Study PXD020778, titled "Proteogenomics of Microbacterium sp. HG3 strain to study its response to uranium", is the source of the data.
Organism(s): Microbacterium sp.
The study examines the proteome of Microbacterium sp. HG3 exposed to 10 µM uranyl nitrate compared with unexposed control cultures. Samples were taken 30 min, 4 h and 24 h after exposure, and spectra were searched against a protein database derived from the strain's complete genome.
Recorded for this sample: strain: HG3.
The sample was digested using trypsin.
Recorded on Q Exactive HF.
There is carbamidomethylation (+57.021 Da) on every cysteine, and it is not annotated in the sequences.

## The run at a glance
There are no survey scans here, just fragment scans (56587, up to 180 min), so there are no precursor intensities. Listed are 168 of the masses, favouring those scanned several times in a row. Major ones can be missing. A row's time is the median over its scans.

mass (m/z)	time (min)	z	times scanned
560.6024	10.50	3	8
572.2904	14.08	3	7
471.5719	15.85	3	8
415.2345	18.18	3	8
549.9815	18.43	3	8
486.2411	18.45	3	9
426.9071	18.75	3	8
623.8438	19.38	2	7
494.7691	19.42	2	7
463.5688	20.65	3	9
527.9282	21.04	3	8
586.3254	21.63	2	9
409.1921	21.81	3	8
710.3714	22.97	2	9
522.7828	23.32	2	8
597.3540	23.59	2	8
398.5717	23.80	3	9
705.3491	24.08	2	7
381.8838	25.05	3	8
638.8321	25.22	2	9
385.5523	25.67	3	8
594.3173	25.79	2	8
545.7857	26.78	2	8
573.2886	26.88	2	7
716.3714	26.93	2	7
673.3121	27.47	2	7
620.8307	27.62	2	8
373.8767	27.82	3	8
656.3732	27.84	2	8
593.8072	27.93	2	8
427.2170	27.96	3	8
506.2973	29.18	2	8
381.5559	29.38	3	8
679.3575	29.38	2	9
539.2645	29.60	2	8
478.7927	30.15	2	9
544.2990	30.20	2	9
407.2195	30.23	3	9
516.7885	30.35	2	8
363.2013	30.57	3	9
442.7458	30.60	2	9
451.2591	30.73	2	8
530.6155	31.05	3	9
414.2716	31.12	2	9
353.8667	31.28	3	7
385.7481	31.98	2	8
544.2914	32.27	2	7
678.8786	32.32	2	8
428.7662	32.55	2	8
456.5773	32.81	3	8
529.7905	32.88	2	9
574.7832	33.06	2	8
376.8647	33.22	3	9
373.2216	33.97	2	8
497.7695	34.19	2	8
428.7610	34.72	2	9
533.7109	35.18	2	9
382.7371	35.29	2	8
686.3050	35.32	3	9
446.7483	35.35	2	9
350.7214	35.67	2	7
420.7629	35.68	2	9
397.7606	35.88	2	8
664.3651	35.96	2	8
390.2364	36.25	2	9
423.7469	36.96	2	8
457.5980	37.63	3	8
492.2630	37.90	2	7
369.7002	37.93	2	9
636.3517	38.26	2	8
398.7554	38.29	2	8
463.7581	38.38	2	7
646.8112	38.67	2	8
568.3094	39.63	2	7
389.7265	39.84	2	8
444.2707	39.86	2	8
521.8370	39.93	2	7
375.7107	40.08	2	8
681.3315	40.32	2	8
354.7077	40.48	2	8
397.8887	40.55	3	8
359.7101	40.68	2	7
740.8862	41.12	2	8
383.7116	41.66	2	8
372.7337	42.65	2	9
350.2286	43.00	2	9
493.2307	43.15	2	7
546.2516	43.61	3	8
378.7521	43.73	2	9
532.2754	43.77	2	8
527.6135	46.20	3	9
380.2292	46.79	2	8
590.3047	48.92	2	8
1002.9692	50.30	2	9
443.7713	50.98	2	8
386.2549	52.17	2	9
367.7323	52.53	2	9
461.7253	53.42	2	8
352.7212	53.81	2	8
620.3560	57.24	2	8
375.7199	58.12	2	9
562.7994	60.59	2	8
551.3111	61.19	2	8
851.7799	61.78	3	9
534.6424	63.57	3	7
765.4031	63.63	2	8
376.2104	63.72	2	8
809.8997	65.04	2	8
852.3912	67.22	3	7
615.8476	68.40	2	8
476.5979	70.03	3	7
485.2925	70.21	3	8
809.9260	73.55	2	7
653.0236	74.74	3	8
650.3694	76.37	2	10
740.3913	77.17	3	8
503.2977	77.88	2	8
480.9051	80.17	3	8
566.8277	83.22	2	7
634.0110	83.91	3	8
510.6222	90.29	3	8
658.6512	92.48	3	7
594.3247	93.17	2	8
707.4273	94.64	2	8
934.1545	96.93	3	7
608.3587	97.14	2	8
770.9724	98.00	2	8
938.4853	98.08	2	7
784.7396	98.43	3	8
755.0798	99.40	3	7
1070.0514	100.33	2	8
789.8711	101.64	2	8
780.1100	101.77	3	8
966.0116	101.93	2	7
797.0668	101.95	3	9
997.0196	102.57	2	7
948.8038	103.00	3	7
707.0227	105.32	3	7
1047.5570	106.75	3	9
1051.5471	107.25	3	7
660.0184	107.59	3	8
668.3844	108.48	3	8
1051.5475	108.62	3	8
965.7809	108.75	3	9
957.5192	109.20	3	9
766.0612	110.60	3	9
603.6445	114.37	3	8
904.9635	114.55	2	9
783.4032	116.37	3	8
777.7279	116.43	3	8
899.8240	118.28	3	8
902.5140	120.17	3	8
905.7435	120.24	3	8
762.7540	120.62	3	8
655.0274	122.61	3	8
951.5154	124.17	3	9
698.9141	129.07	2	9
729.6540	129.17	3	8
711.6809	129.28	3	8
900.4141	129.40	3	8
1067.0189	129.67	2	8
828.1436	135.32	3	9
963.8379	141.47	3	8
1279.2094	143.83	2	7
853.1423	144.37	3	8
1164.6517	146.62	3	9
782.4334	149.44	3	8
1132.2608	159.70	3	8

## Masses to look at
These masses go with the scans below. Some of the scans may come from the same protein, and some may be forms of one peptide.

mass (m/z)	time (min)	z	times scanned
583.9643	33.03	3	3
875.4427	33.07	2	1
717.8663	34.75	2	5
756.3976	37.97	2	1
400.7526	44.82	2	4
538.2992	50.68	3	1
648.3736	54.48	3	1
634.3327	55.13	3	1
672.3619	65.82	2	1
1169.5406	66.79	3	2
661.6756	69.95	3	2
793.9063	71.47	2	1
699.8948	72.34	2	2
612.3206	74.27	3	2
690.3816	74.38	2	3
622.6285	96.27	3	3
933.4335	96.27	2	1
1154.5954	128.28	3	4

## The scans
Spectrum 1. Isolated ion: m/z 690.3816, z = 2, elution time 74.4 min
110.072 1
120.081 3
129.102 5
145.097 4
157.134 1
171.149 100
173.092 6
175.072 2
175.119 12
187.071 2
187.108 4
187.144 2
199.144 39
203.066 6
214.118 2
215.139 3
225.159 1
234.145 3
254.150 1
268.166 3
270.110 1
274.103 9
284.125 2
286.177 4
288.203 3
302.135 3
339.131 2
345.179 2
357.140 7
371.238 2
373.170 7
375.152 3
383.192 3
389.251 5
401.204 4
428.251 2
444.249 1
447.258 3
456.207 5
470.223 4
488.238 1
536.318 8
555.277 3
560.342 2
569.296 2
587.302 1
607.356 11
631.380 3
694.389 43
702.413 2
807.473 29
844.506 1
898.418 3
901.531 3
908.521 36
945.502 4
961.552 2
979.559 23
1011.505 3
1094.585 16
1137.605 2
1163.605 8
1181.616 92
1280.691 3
First choice: VVSDATLSAFTLR, probability 0.99
Interpreted peaks: 120.081 is imm F | 145.097 is int. AT-CO | 171.149 is a(2) | 173.092 is int. AT | 175.072 is int. SD-CO | 175.119 is y(1) | 187.071 is int. DA | 187.108 is int. VS | 187.144 is int. TL-CO | 199.144 is b(2) | 203.066 is int. SD | 215.139 is int. TL | 268.166 is b(3)-H2O | 274.103 is int. SDA | 284.125 is int. VSD-H2O | 286.177 is b(3) | 288.203 is y(2) | 302.135 is int. VSD | 371.238 is y(3)-H2O | 373.170 is int. VSDA | 375.152 is int. SDAT | 383.192 is b(4)-H2O | 389.251 is y(3) | 401.204 is b(4) | 536.318 is y(4) | 555.277 is b(6)-H2O | 607.356 is y(5) | 694.389 is y(6) | 807.473 is y(7) | 908.521 is y(8) | 961.552 is y(9)-H2O | 979.559 is y(9) | 1094.585 is y(10) | 1163.605 is y(11)-H2O | 1181.616 is y(11) | 1280.691 is y(12)

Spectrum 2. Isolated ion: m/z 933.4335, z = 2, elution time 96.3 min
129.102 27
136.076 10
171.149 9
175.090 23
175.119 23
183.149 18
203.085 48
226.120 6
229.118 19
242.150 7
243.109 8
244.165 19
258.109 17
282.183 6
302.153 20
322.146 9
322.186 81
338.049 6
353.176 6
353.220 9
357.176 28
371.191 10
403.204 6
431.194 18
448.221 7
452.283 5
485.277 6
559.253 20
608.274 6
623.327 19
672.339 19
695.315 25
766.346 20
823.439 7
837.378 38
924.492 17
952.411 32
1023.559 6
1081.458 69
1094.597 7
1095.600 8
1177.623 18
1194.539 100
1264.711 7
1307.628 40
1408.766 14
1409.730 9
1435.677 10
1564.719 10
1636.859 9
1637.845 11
First choice: AMVEQILEDAASNGDFR, probability 0.90
Interpreted peaks: 175.090 is a(2) | 175.119 is y(1) | 203.085 is b(2) | 229.118 is int. VE | 242.150 is int. QI | 258.109 is int. EQ | 302.153 is b(3) | 322.186 is y(2) | 357.176 is int. VEQ | 371.191 is int. EQI | 431.194 is b(4) | 559.253 is b(5) | 608.274 is y(5) | 672.339 is b(6) | 695.315 is y(6) | 766.346 is y(7) | 837.378 is y(8) | 952.411 is y(9) | 1081.458 is y(10) | 1194.539 is y(11) | 1307.628 is y(12) | 1435.677 is y(13) | 1564.719 is y(14)

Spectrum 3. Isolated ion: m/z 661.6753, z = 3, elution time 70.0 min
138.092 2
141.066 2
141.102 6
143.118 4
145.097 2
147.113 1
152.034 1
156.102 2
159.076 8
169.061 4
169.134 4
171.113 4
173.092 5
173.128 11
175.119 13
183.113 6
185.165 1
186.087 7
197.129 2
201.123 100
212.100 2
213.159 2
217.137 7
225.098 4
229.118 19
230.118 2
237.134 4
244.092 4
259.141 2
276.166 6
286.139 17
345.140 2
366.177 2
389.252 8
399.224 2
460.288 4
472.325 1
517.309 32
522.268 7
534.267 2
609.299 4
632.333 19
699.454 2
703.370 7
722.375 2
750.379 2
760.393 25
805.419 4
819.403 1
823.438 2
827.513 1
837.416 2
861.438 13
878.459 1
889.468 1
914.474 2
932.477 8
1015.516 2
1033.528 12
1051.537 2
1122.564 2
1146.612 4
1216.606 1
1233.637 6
First choice: DLGLDVHSITATGADGAITR, probability 0.99
Interpreted peaks: 141.066 is int. TG-H2O | 143.118 is int. LG-CO | 145.097 is int. TA-CO | 159.076 is int. TG | 171.113 is int. LG | 173.092 is int. TA | 175.119 is y(1) | 201.123 is a(2) | 225.098 is int. HS | 229.118 is b(2) | 237.134 is int. VH | 244.092 is int. GAD | 259.141 is y(2)-NH3 | 276.166 is y(2) | 286.139 is b(3) | 345.140 is int. TGAD | 389.252 is y(3) | 399.224 is b(4) | 460.288 is y(4) | 517.309 is y(5) | 632.333 is y(6) | 703.370 is y(7) | 750.379 is b(7) | 760.393 is y(8) | 819.403 is b(8)-H2O | 837.416 is b(8) | 861.438 is y(9) | 914.474 is y(10)-H2O | 932.477 is y(10) | 1015.516 is y(11)-H2O | 1033.528 is y(11) | 1051.537 is b(10) | 1122.564 is b(11) | 1146.612 is y(12) | 1216.606 is y(13)-NH3 | 1233.637 is y(13)

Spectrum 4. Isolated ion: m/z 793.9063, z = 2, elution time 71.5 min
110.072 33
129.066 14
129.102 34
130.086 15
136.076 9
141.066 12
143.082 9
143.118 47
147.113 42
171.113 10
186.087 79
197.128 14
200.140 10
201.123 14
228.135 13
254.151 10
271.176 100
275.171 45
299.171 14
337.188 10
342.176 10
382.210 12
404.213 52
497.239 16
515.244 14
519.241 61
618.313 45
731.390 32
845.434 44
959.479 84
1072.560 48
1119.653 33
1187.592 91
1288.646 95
First choice: AGGLTDLNNLVDEGAK, probability 0.99
Interpreted peaks: 129.066 is b(2) | 129.102 is y(1)-H2O | 130.086 is y(1)-NH3 | 143.118 is int. GL-CO | 147.113 is y(1) | 171.113 is int. GL | 186.087 is b(3) | 200.140 is y(2)-H2O | 201.123 is y(2)-NH3 | 228.135 is int. LN | 271.176 is a(4) | 275.171 is y(3) | 299.171 is b(4) | 342.176 is int. LNN | 382.210 is b(5)-H2O | 404.213 is y(4) | 497.239 is b(6)-H2O | 515.244 is b(6) | 519.241 is y(5) | 618.313 is y(6) | 731.390 is y(7) | 845.434 is y(8) | 959.479 is y(9) | 1072.560 is y(10) | 1187.592 is y(11) | 1288.646 is y(12)

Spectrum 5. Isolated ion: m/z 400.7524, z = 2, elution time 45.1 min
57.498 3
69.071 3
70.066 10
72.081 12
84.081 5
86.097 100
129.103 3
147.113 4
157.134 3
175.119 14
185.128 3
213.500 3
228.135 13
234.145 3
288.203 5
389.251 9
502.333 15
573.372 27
First choice: GGIALTIR, probability 0.99
Interpreted peaks: 86.097 is imm L/I | 157.134 is int. IA-CO | 175.119 is y(1) | 185.128 is int. IA | 228.135 is b(3) | 288.203 is y(2) | 389.251 is y(3) | 502.333 is y(4) | 573.372 is y(5)

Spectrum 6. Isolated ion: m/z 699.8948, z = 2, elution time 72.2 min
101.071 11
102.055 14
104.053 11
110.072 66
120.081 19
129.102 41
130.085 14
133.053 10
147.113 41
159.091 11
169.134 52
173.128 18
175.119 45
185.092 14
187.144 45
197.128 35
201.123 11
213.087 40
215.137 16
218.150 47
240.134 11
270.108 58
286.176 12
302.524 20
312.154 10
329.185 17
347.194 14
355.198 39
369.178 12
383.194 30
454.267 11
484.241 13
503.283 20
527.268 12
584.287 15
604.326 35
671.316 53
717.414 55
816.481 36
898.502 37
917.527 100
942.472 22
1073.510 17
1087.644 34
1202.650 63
First choice: VPDGLTVLTGVEAK, probability 0.99
Interpreted peaks: 102.055 is imm E | 129.102 is y(1)-H2O | 130.085 is y(1)-NH3 | 147.113 is y(1) | 169.134 is a(2) | 185.092 is int. PD-CO | 187.144 is int. LT-CO | 197.128 is b(2) | 201.123 is y(2)-NH3 | 213.087 is int. PD | 215.137 is int. LT | 218.150 is y(2) | 270.108 is int. PDG | 312.154 is b(3) | 329.185 is y(3)-H2O | 347.194 is y(3) | 369.178 is b(4) | 383.194 is int. PDGL | 484.241 is int. PDGLT | 503.283 is y(5) | 604.326 is y(6) | 717.414 is y(7) | 816.481 is y(8) | 917.527 is y(9) | 1087.644 is y(11) | 1202.650 is y(12)

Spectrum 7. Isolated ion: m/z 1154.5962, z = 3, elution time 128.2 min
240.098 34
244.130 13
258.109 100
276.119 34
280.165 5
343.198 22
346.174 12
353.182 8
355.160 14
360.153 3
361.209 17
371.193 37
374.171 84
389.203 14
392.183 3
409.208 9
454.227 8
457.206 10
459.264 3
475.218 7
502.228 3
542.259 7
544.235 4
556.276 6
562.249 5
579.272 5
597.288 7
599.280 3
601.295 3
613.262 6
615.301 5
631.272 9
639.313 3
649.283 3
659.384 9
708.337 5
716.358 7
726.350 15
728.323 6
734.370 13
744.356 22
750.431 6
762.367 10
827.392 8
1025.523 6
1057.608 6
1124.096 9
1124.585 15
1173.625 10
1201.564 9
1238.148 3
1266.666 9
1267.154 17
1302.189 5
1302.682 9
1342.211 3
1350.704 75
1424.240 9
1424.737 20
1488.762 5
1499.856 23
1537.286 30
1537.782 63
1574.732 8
First choice: TSSLPEFPAGEVSTTETIDLVTERLEAAVATAR, probability 0.90
Interpreted peaks: 244.130 is int. ATA | 258.109 is b(3)-H2O | 276.119 is b(3) | 343.198 is int. AVAT | 355.160 is int. PAGE | 361.209 is a(4) | 371.193 is b(4)-H2O | 374.171 is int. PEF | 389.203 is b(4) | 454.227 is int. PAGEV | 542.259 is int. PEFPA | 597.288 is b(6)-H2O | 599.280 is int. PEFPAG | 615.301 is b(6) | 659.384 is y(7) | 734.370 is a(7) | 744.356 is b(7)-H2O | 750.431 is y(14)++ | 762.367 is b(7) | 1057.608 is y(10) | 1124.096 is y(21)++ | 1173.625 is y(22)++ | 1238.148 is y(23)++ | 1266.666 is y(24)++ | 1302.189 is y(25)++ | 1302.682 is y(25)++ isotope | 1350.704 is y(26)++ | 1424.240 is y(27)++ | 1424.737 is y(27)++ isotope | 1488.762 is y(28)++ | 1499.856 is y(14) | 1537.286 is y(29)++ | 1537.782 is y(29)++ isotope

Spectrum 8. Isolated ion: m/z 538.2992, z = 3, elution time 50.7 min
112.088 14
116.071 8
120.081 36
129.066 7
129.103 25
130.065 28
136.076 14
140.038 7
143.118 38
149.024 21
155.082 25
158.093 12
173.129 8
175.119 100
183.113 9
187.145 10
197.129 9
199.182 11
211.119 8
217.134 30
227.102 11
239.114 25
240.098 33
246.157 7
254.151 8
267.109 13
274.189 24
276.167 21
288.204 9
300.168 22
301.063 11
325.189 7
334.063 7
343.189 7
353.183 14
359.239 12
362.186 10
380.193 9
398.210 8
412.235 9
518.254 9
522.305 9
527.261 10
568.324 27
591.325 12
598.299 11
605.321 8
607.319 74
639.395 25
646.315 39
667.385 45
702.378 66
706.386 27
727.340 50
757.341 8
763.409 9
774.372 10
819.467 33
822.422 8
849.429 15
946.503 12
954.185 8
First choice: RPGTVGVPFPSTEIR, probability 0.99
Interpreted peaks: 112.088 is imm R-NH3 | 120.081 is imm F | 158.093 is y(1)-NH3 | 175.119 is y(1) | 254.151 is int. GVP | 288.204 is y(2) | 325.189 is b(7)-H2O++ | 412.235 is b(4) | 568.324 is b(6) | 605.321 is y(5) | 639.395 is a(7) | 667.385 is b(7) | 702.378 is y(6) | 946.503 is y(8)

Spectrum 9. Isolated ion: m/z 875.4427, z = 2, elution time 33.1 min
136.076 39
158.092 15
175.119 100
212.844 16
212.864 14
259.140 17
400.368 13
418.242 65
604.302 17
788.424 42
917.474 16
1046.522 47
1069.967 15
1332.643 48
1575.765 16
First choice: IAYEAREEALGEAATR, probability 0.90
Interpreted peaks: 136.076 is imm Y | 158.092 is y(1)-NH3 | 175.119 is y(1) | 259.140 is y(2)-NH3 | 418.242 is y(4) | 604.302 is y(6) | 788.424 is y(8) | 917.474 is y(9) | 1046.522 is y(10) | 1332.643 is b(12) | 1575.765 is b(15)

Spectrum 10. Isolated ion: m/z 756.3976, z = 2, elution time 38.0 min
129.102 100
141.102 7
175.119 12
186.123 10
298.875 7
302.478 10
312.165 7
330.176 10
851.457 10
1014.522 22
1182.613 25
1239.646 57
First choice: SGKGPAYIEAVTYR, probability 0.90
Interpreted peaks: 175.119 is y(1) | 186.123 is int. GK | 312.165 is b(4)-H2O | 330.176 is b(4) | 851.457 is y(7) | 1014.522 is y(8) | 1182.613 is y(10) | 1239.646 is y(11)

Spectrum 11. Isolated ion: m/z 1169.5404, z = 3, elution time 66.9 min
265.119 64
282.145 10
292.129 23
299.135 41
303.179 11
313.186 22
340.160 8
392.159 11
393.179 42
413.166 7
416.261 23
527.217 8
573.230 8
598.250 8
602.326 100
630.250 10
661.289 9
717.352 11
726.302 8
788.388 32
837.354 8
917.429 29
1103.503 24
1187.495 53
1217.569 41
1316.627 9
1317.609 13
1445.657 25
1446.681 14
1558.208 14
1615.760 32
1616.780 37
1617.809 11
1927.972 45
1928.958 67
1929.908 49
First choice: TYQPNSYGAAGGPEADPSKGIEVNWEADGEIQR, probability 0.90
Interpreted peaks: 265.119 is b(2) | 292.129 is int. YQ | 299.135 is int. PNS | 303.179 is y(2) | 313.186 is int. PSK | 340.160 is int. QPN | 393.179 is b(3) | 413.166 is int. PEAD | 416.261 is y(3) | 602.326 is y(5) | 717.352 is y(6) | 788.388 is y(7) | 837.354 is b(7)-NH3 | 917.429 is y(8) | 1103.503 is y(9) | 1217.569 is y(10) | 1316.627 is y(11) | 1445.657 is y(12) | 1615.760 is y(14) | 1927.972 is y(17)

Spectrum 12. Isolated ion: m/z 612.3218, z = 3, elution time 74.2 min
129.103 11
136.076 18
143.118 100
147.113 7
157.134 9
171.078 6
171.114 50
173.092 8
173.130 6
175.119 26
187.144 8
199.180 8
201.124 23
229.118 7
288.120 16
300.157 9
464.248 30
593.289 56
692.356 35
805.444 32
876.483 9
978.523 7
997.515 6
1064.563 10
First choice: AVEASEALSTALVESTTR, probability 0.90
Interpreted peaks: 143.118 is a(2) | 171.114 is b(2) | 173.092 is int. TA | 173.130 is int. LS-CO | 175.119 is y(1) | 201.124 is int. LS | 229.118 is int. VE | 288.120 is int. EAS | 300.157 is b(3) | 464.248 is y(4) | 593.289 is y(5) | 692.356 is y(6) | 805.444 is y(7) | 876.483 is y(8) | 1064.563 is y(10)

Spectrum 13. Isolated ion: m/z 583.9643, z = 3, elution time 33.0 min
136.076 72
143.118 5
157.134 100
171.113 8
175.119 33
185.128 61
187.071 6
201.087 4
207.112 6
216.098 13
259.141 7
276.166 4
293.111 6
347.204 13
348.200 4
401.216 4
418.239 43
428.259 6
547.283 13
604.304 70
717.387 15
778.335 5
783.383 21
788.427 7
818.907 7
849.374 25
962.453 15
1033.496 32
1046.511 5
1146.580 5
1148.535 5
Same neutral mass as scan 9, in a different charge state and at about the same time. Recurring here: scan 9's y(1), y(4), y(6), y(8) and y(10).
First choice: IAYEAREEALGEAATR, probability 0.99
Interpreted peaks: 136.076 is imm Y | 143.118 is int. LG-CO | 157.134 is a(2) | 171.113 is int. LG | 175.119 is y(1) | 185.128 is b(2) | 187.071 is int. GE | 201.087 is int. EA | 259.141 is y(2)-NH3 | 276.166 is y(2) | 293.111 is int. YE | 347.204 is y(3) | 401.216 is y(4)-NH3 | 418.239 is y(4) | 547.283 is y(5) | 604.304 is y(6) | 717.387 is y(7) | 783.383 is y(14)++ | 788.427 is y(8) | 818.907 is y(15)++ | 962.453 is b(8) | 1033.496 is b(9) | 1046.511 is y(10) | 1146.580 is b(10)

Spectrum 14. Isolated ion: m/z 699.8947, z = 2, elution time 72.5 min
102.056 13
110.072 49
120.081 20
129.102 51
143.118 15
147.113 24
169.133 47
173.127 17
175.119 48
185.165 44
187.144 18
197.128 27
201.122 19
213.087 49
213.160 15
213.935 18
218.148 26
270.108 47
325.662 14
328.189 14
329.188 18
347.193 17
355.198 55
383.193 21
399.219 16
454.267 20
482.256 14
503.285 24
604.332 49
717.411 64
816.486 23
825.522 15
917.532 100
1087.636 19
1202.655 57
The same precursor as scan 6 and at about the same time. The peaks in common include scan 6's y(3), y(5), y(6), y(7), y(8), y(9), y(11) and y(12).
First choice: VPDGLTVLTGVEAK, probability 0.99
Interpreted peaks: 102.056 is imm E | 129.102 is y(1)-H2O | 147.113 is y(1) | 169.133 is a(2) | 185.165 is int. VL-CO | 197.128 is b(2) | 201.122 is y(2)-NH3 | 213.087 is int. PD | 213.160 is int. VL | 218.148 is y(2) | 270.108 is int. PDG | 329.188 is y(3)-H2O | 347.193 is y(3) | 383.193 is int. PDGL | 454.267 is a(5) | 482.256 is b(5) | 503.285 is y(5) | 604.332 is y(6) | 717.411 is y(7) | 816.486 is y(8) | 917.532 is y(9) | 1087.636 is y(11) | 1202.655 is y(12)

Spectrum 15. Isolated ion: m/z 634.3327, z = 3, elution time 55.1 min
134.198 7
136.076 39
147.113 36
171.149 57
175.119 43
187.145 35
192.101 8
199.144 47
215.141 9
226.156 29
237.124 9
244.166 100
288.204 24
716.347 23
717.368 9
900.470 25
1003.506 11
First choice: RYPGNQLAHCFSILPK, probability 0.90
Interpreted peaks: 136.076 is imm Y | 147.113 is y(1) | 226.156 is y(2)-H2O | 244.166 is y(2) | 716.347 is b(6) | 900.470 is b(8)

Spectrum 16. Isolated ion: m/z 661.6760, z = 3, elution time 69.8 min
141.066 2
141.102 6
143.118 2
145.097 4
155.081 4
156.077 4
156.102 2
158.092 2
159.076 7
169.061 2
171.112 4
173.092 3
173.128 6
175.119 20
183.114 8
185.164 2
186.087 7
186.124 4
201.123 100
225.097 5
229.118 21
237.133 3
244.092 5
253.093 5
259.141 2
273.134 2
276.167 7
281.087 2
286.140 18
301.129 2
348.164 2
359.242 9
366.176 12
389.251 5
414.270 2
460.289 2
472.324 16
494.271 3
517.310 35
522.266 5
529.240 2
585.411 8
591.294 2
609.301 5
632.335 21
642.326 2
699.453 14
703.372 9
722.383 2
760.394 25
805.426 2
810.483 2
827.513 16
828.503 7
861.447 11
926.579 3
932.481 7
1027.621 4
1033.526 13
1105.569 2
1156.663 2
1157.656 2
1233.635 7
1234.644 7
Same precursor as scan 3 and at about the same time. Shared peaks include that scan's y(5), y(6), y(7), y(8), y(9), y(10), y(11) and y(13).
First choice: DLGLDVHSITATGADGAITR, probability 0.99
Interpreted peaks: 141.066 is int. TG-H2O | 143.118 is int. LG-CO | 145.097 is int. TA-CO | 155.081 is int. TA-H2O | 158.092 is y(1)-NH3 | 159.076 is int. TG | 171.112 is int. LG | 173.092 is int. TA | 175.119 is y(1) | 186.124 is y(3)-H2O++ | 201.123 is a(2) | 225.097 is int. HS | 229.118 is b(2) | 237.133 is int. VH | 244.092 is int. GAD | 259.141 is y(2)-NH3 | 276.167 is y(2) | 286.140 is b(3) | 389.251 is y(3) | 460.289 is y(4) | 517.310 is y(5) | 632.335 is y(6) | 703.372 is y(7) | 760.394 is y(8) | 861.447 is y(9) | 932.481 is y(10) | 1033.526 is y(11) | 1233.635 is y(13) | 1234.644 is y(13) isotope

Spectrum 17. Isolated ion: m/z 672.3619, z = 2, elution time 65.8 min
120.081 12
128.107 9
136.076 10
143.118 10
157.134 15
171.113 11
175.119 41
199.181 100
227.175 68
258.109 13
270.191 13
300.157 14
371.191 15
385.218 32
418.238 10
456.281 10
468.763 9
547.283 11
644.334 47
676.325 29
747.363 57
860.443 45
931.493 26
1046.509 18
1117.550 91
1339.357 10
First choice: LLADALAEEATAR, probability 0.99
Interpreted peaks: 175.119 is y(1) | 199.181 is a(2) | 227.175 is b(2) | 258.109 is int. ADA | 300.157 is int. LAD | 371.191 is int. LADA | 418.238 is y(4) | 547.283 is y(5) | 676.325 is y(6) | 747.363 is y(7) | 860.443 is y(8) | 931.493 is y(9) | 1046.509 is y(10) | 1117.550 is y(11)

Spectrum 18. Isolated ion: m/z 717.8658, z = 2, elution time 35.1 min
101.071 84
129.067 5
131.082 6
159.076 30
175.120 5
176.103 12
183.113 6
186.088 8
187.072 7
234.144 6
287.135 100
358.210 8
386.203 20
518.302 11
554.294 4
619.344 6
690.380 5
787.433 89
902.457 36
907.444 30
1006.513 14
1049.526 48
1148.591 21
First choice: TGQVFDPATGQVSK, probability 0.99
Interpreted peaks: 101.071 is imm Q | 131.082 is a(2) | 159.076 is b(2) | 186.088 is int. GQ | 234.144 is y(2) | 287.135 is b(3) | 358.210 is a(4) | 386.203 is b(4) | 554.294 is int. PATGQV | 619.344 is y(6) | 690.380 is y(7) | 787.433 is y(8) | 902.457 is y(9) | 1049.526 is y(10) | 1148.591 is y(11)

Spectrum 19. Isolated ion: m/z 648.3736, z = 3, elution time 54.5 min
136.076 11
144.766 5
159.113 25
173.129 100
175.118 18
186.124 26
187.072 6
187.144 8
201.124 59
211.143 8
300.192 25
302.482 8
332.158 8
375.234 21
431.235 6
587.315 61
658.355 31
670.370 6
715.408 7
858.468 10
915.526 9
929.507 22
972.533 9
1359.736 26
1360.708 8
First choice: TVVVGKPAYVASLAPDTVR, probability 0.99
Interpreted peaks: 136.076 is imm Y | 173.129 is a(2) | 175.118 is y(1) | 186.124 is int. GK | 201.124 is b(2) | 300.192 is b(3) | 375.234 is y(3) | 587.315 is y(5) | 658.355 is y(6) | 858.468 is y(8) | 915.526 is b(9) | 929.507 is y(9) | 1359.736 is y(13)

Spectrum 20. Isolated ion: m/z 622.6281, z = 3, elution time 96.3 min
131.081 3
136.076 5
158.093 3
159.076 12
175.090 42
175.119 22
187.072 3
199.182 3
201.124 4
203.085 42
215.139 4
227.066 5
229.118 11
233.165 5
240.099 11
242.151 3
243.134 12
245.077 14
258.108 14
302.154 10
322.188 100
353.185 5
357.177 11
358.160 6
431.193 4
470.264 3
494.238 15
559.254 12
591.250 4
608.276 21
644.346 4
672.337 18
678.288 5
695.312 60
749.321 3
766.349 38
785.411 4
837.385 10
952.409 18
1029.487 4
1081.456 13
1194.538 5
The same neutral mass as scan 2, in a different charge state and at about the same time. Shared peaks include scan 2's y(2), y(5), y(6), y(7), y(8), y(9), y(10) and y(11).
First choice: AMVEQILEDAASNGDFR, probability 0.99
Interpreted peaks: 131.081 is int. AS-CO | 158.093 is y(1)-NH3 | 159.076 is int. AS | 175.090 is a(2) | 175.119 is y(1) | 187.072 is int. DA | 201.124 is int. VE-CO | 203.085 is b(2) | 215.139 is int. LE-CO | 227.066 is int. ED-H2O | 229.118 is int. VE | 240.099 is int. EQ-H2O | 242.151 is int. QI | 243.134 is int. LE | 245.077 is int. ED | 258.108 is int. EQ | 302.154 is b(3) | 322.188 is y(2) | 357.177 is int. VEQ | 358.160 is int. LED | 431.193 is b(4) | 470.264 is int. VEQI | 494.238 is y(4) | 559.254 is b(5) | 591.250 is y(5)-NH3 | 608.276 is y(5) | 644.346 is a(6) | 672.337 is b(6) | 678.288 is y(6)-NH3 | 695.312 is y(6) | 749.321 is y(7)-NH3 | 766.349 is y(7) | 837.385 is y(8) | 952.409 is y(9) | 1029.487 is b(9) | 1081.456 is y(10) | 1194.538 is y(11)

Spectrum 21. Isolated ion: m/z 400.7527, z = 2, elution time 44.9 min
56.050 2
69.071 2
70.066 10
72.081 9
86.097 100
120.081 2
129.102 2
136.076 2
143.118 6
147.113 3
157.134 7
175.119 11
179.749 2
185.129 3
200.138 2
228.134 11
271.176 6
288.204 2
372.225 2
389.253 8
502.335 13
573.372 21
The same precursor as scan 5 and at about the same time. Recurring here: scan 5's b(3), y(1), y(2), y(3), y(4) and y(5).
First choice: GGIALTIR, probability 0.99
Interpreted peaks: 86.097 is imm L/I | 157.134 is int. IA-CO | 175.119 is y(1) | 185.129 is int. IA | 200.138 is a(3) | 228.134 is b(3) | 271.176 is y(2)-NH3 | 288.204 is y(2) | 372.225 is y(3)-NH3 | 389.253 is y(3) | 502.335 is y(4) | 573.372 is y(5)

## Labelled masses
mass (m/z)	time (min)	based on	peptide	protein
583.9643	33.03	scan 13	IAYEAREEALGEAATR	-
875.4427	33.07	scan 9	IAYEAREEALGEAATR	-
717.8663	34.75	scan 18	TGQVFDPATGQVSK	-
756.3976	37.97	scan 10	SGKGPAYIEAVTYR	pdhA
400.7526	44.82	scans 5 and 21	GGIALTIR	-
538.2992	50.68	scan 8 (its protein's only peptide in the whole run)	RPGTVGVPFPSTEIR	Long-chain-fatty-acid--CoA ligase (A0ACD4B8N6) (rests on one peptide)
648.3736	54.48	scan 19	TVVVGKPAYVASLAPDTVR	-
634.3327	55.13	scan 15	RYPGNQLAHCFSILPK	PHP domain-containing protein (A0AAJ6AQJ2)
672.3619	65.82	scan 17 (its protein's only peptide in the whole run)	LLADALAEEATAR	DnaJ domain-containing protein (A0AAD3X294) (rests on one peptide)
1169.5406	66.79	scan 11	TYQPNSYGAAGGPEADPSKGIEVNWEADGEIQR	-
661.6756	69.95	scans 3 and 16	DLGLDVHSITATGADGAITR	-
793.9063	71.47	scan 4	AGGLTDLNNLVDEGAK	-
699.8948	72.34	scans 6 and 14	VPDGLTVLTGVEAK	PHP domain-containing protein (A0AAJ6AQJ2)
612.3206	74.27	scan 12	AVEASEALSTALVESTTR	-
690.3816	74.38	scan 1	VVSDATLSAFTLR	-
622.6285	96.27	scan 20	AMVEQILEDAASNGDFR	-
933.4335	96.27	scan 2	AMVEQILEDAASNGDFR	-
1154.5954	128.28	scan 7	TSSLPEFPAGEVSTTETIDLVTERLEAAVATAR	-

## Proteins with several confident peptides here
- Scans 6, 14 and 15: 2 peptides of PHP domain-containing protein (PWF71_04560, A0AAJ6AQJ2, Microbacterium maritypicum). These scans cover residues 64-77 and 143-158 of its 237 residues.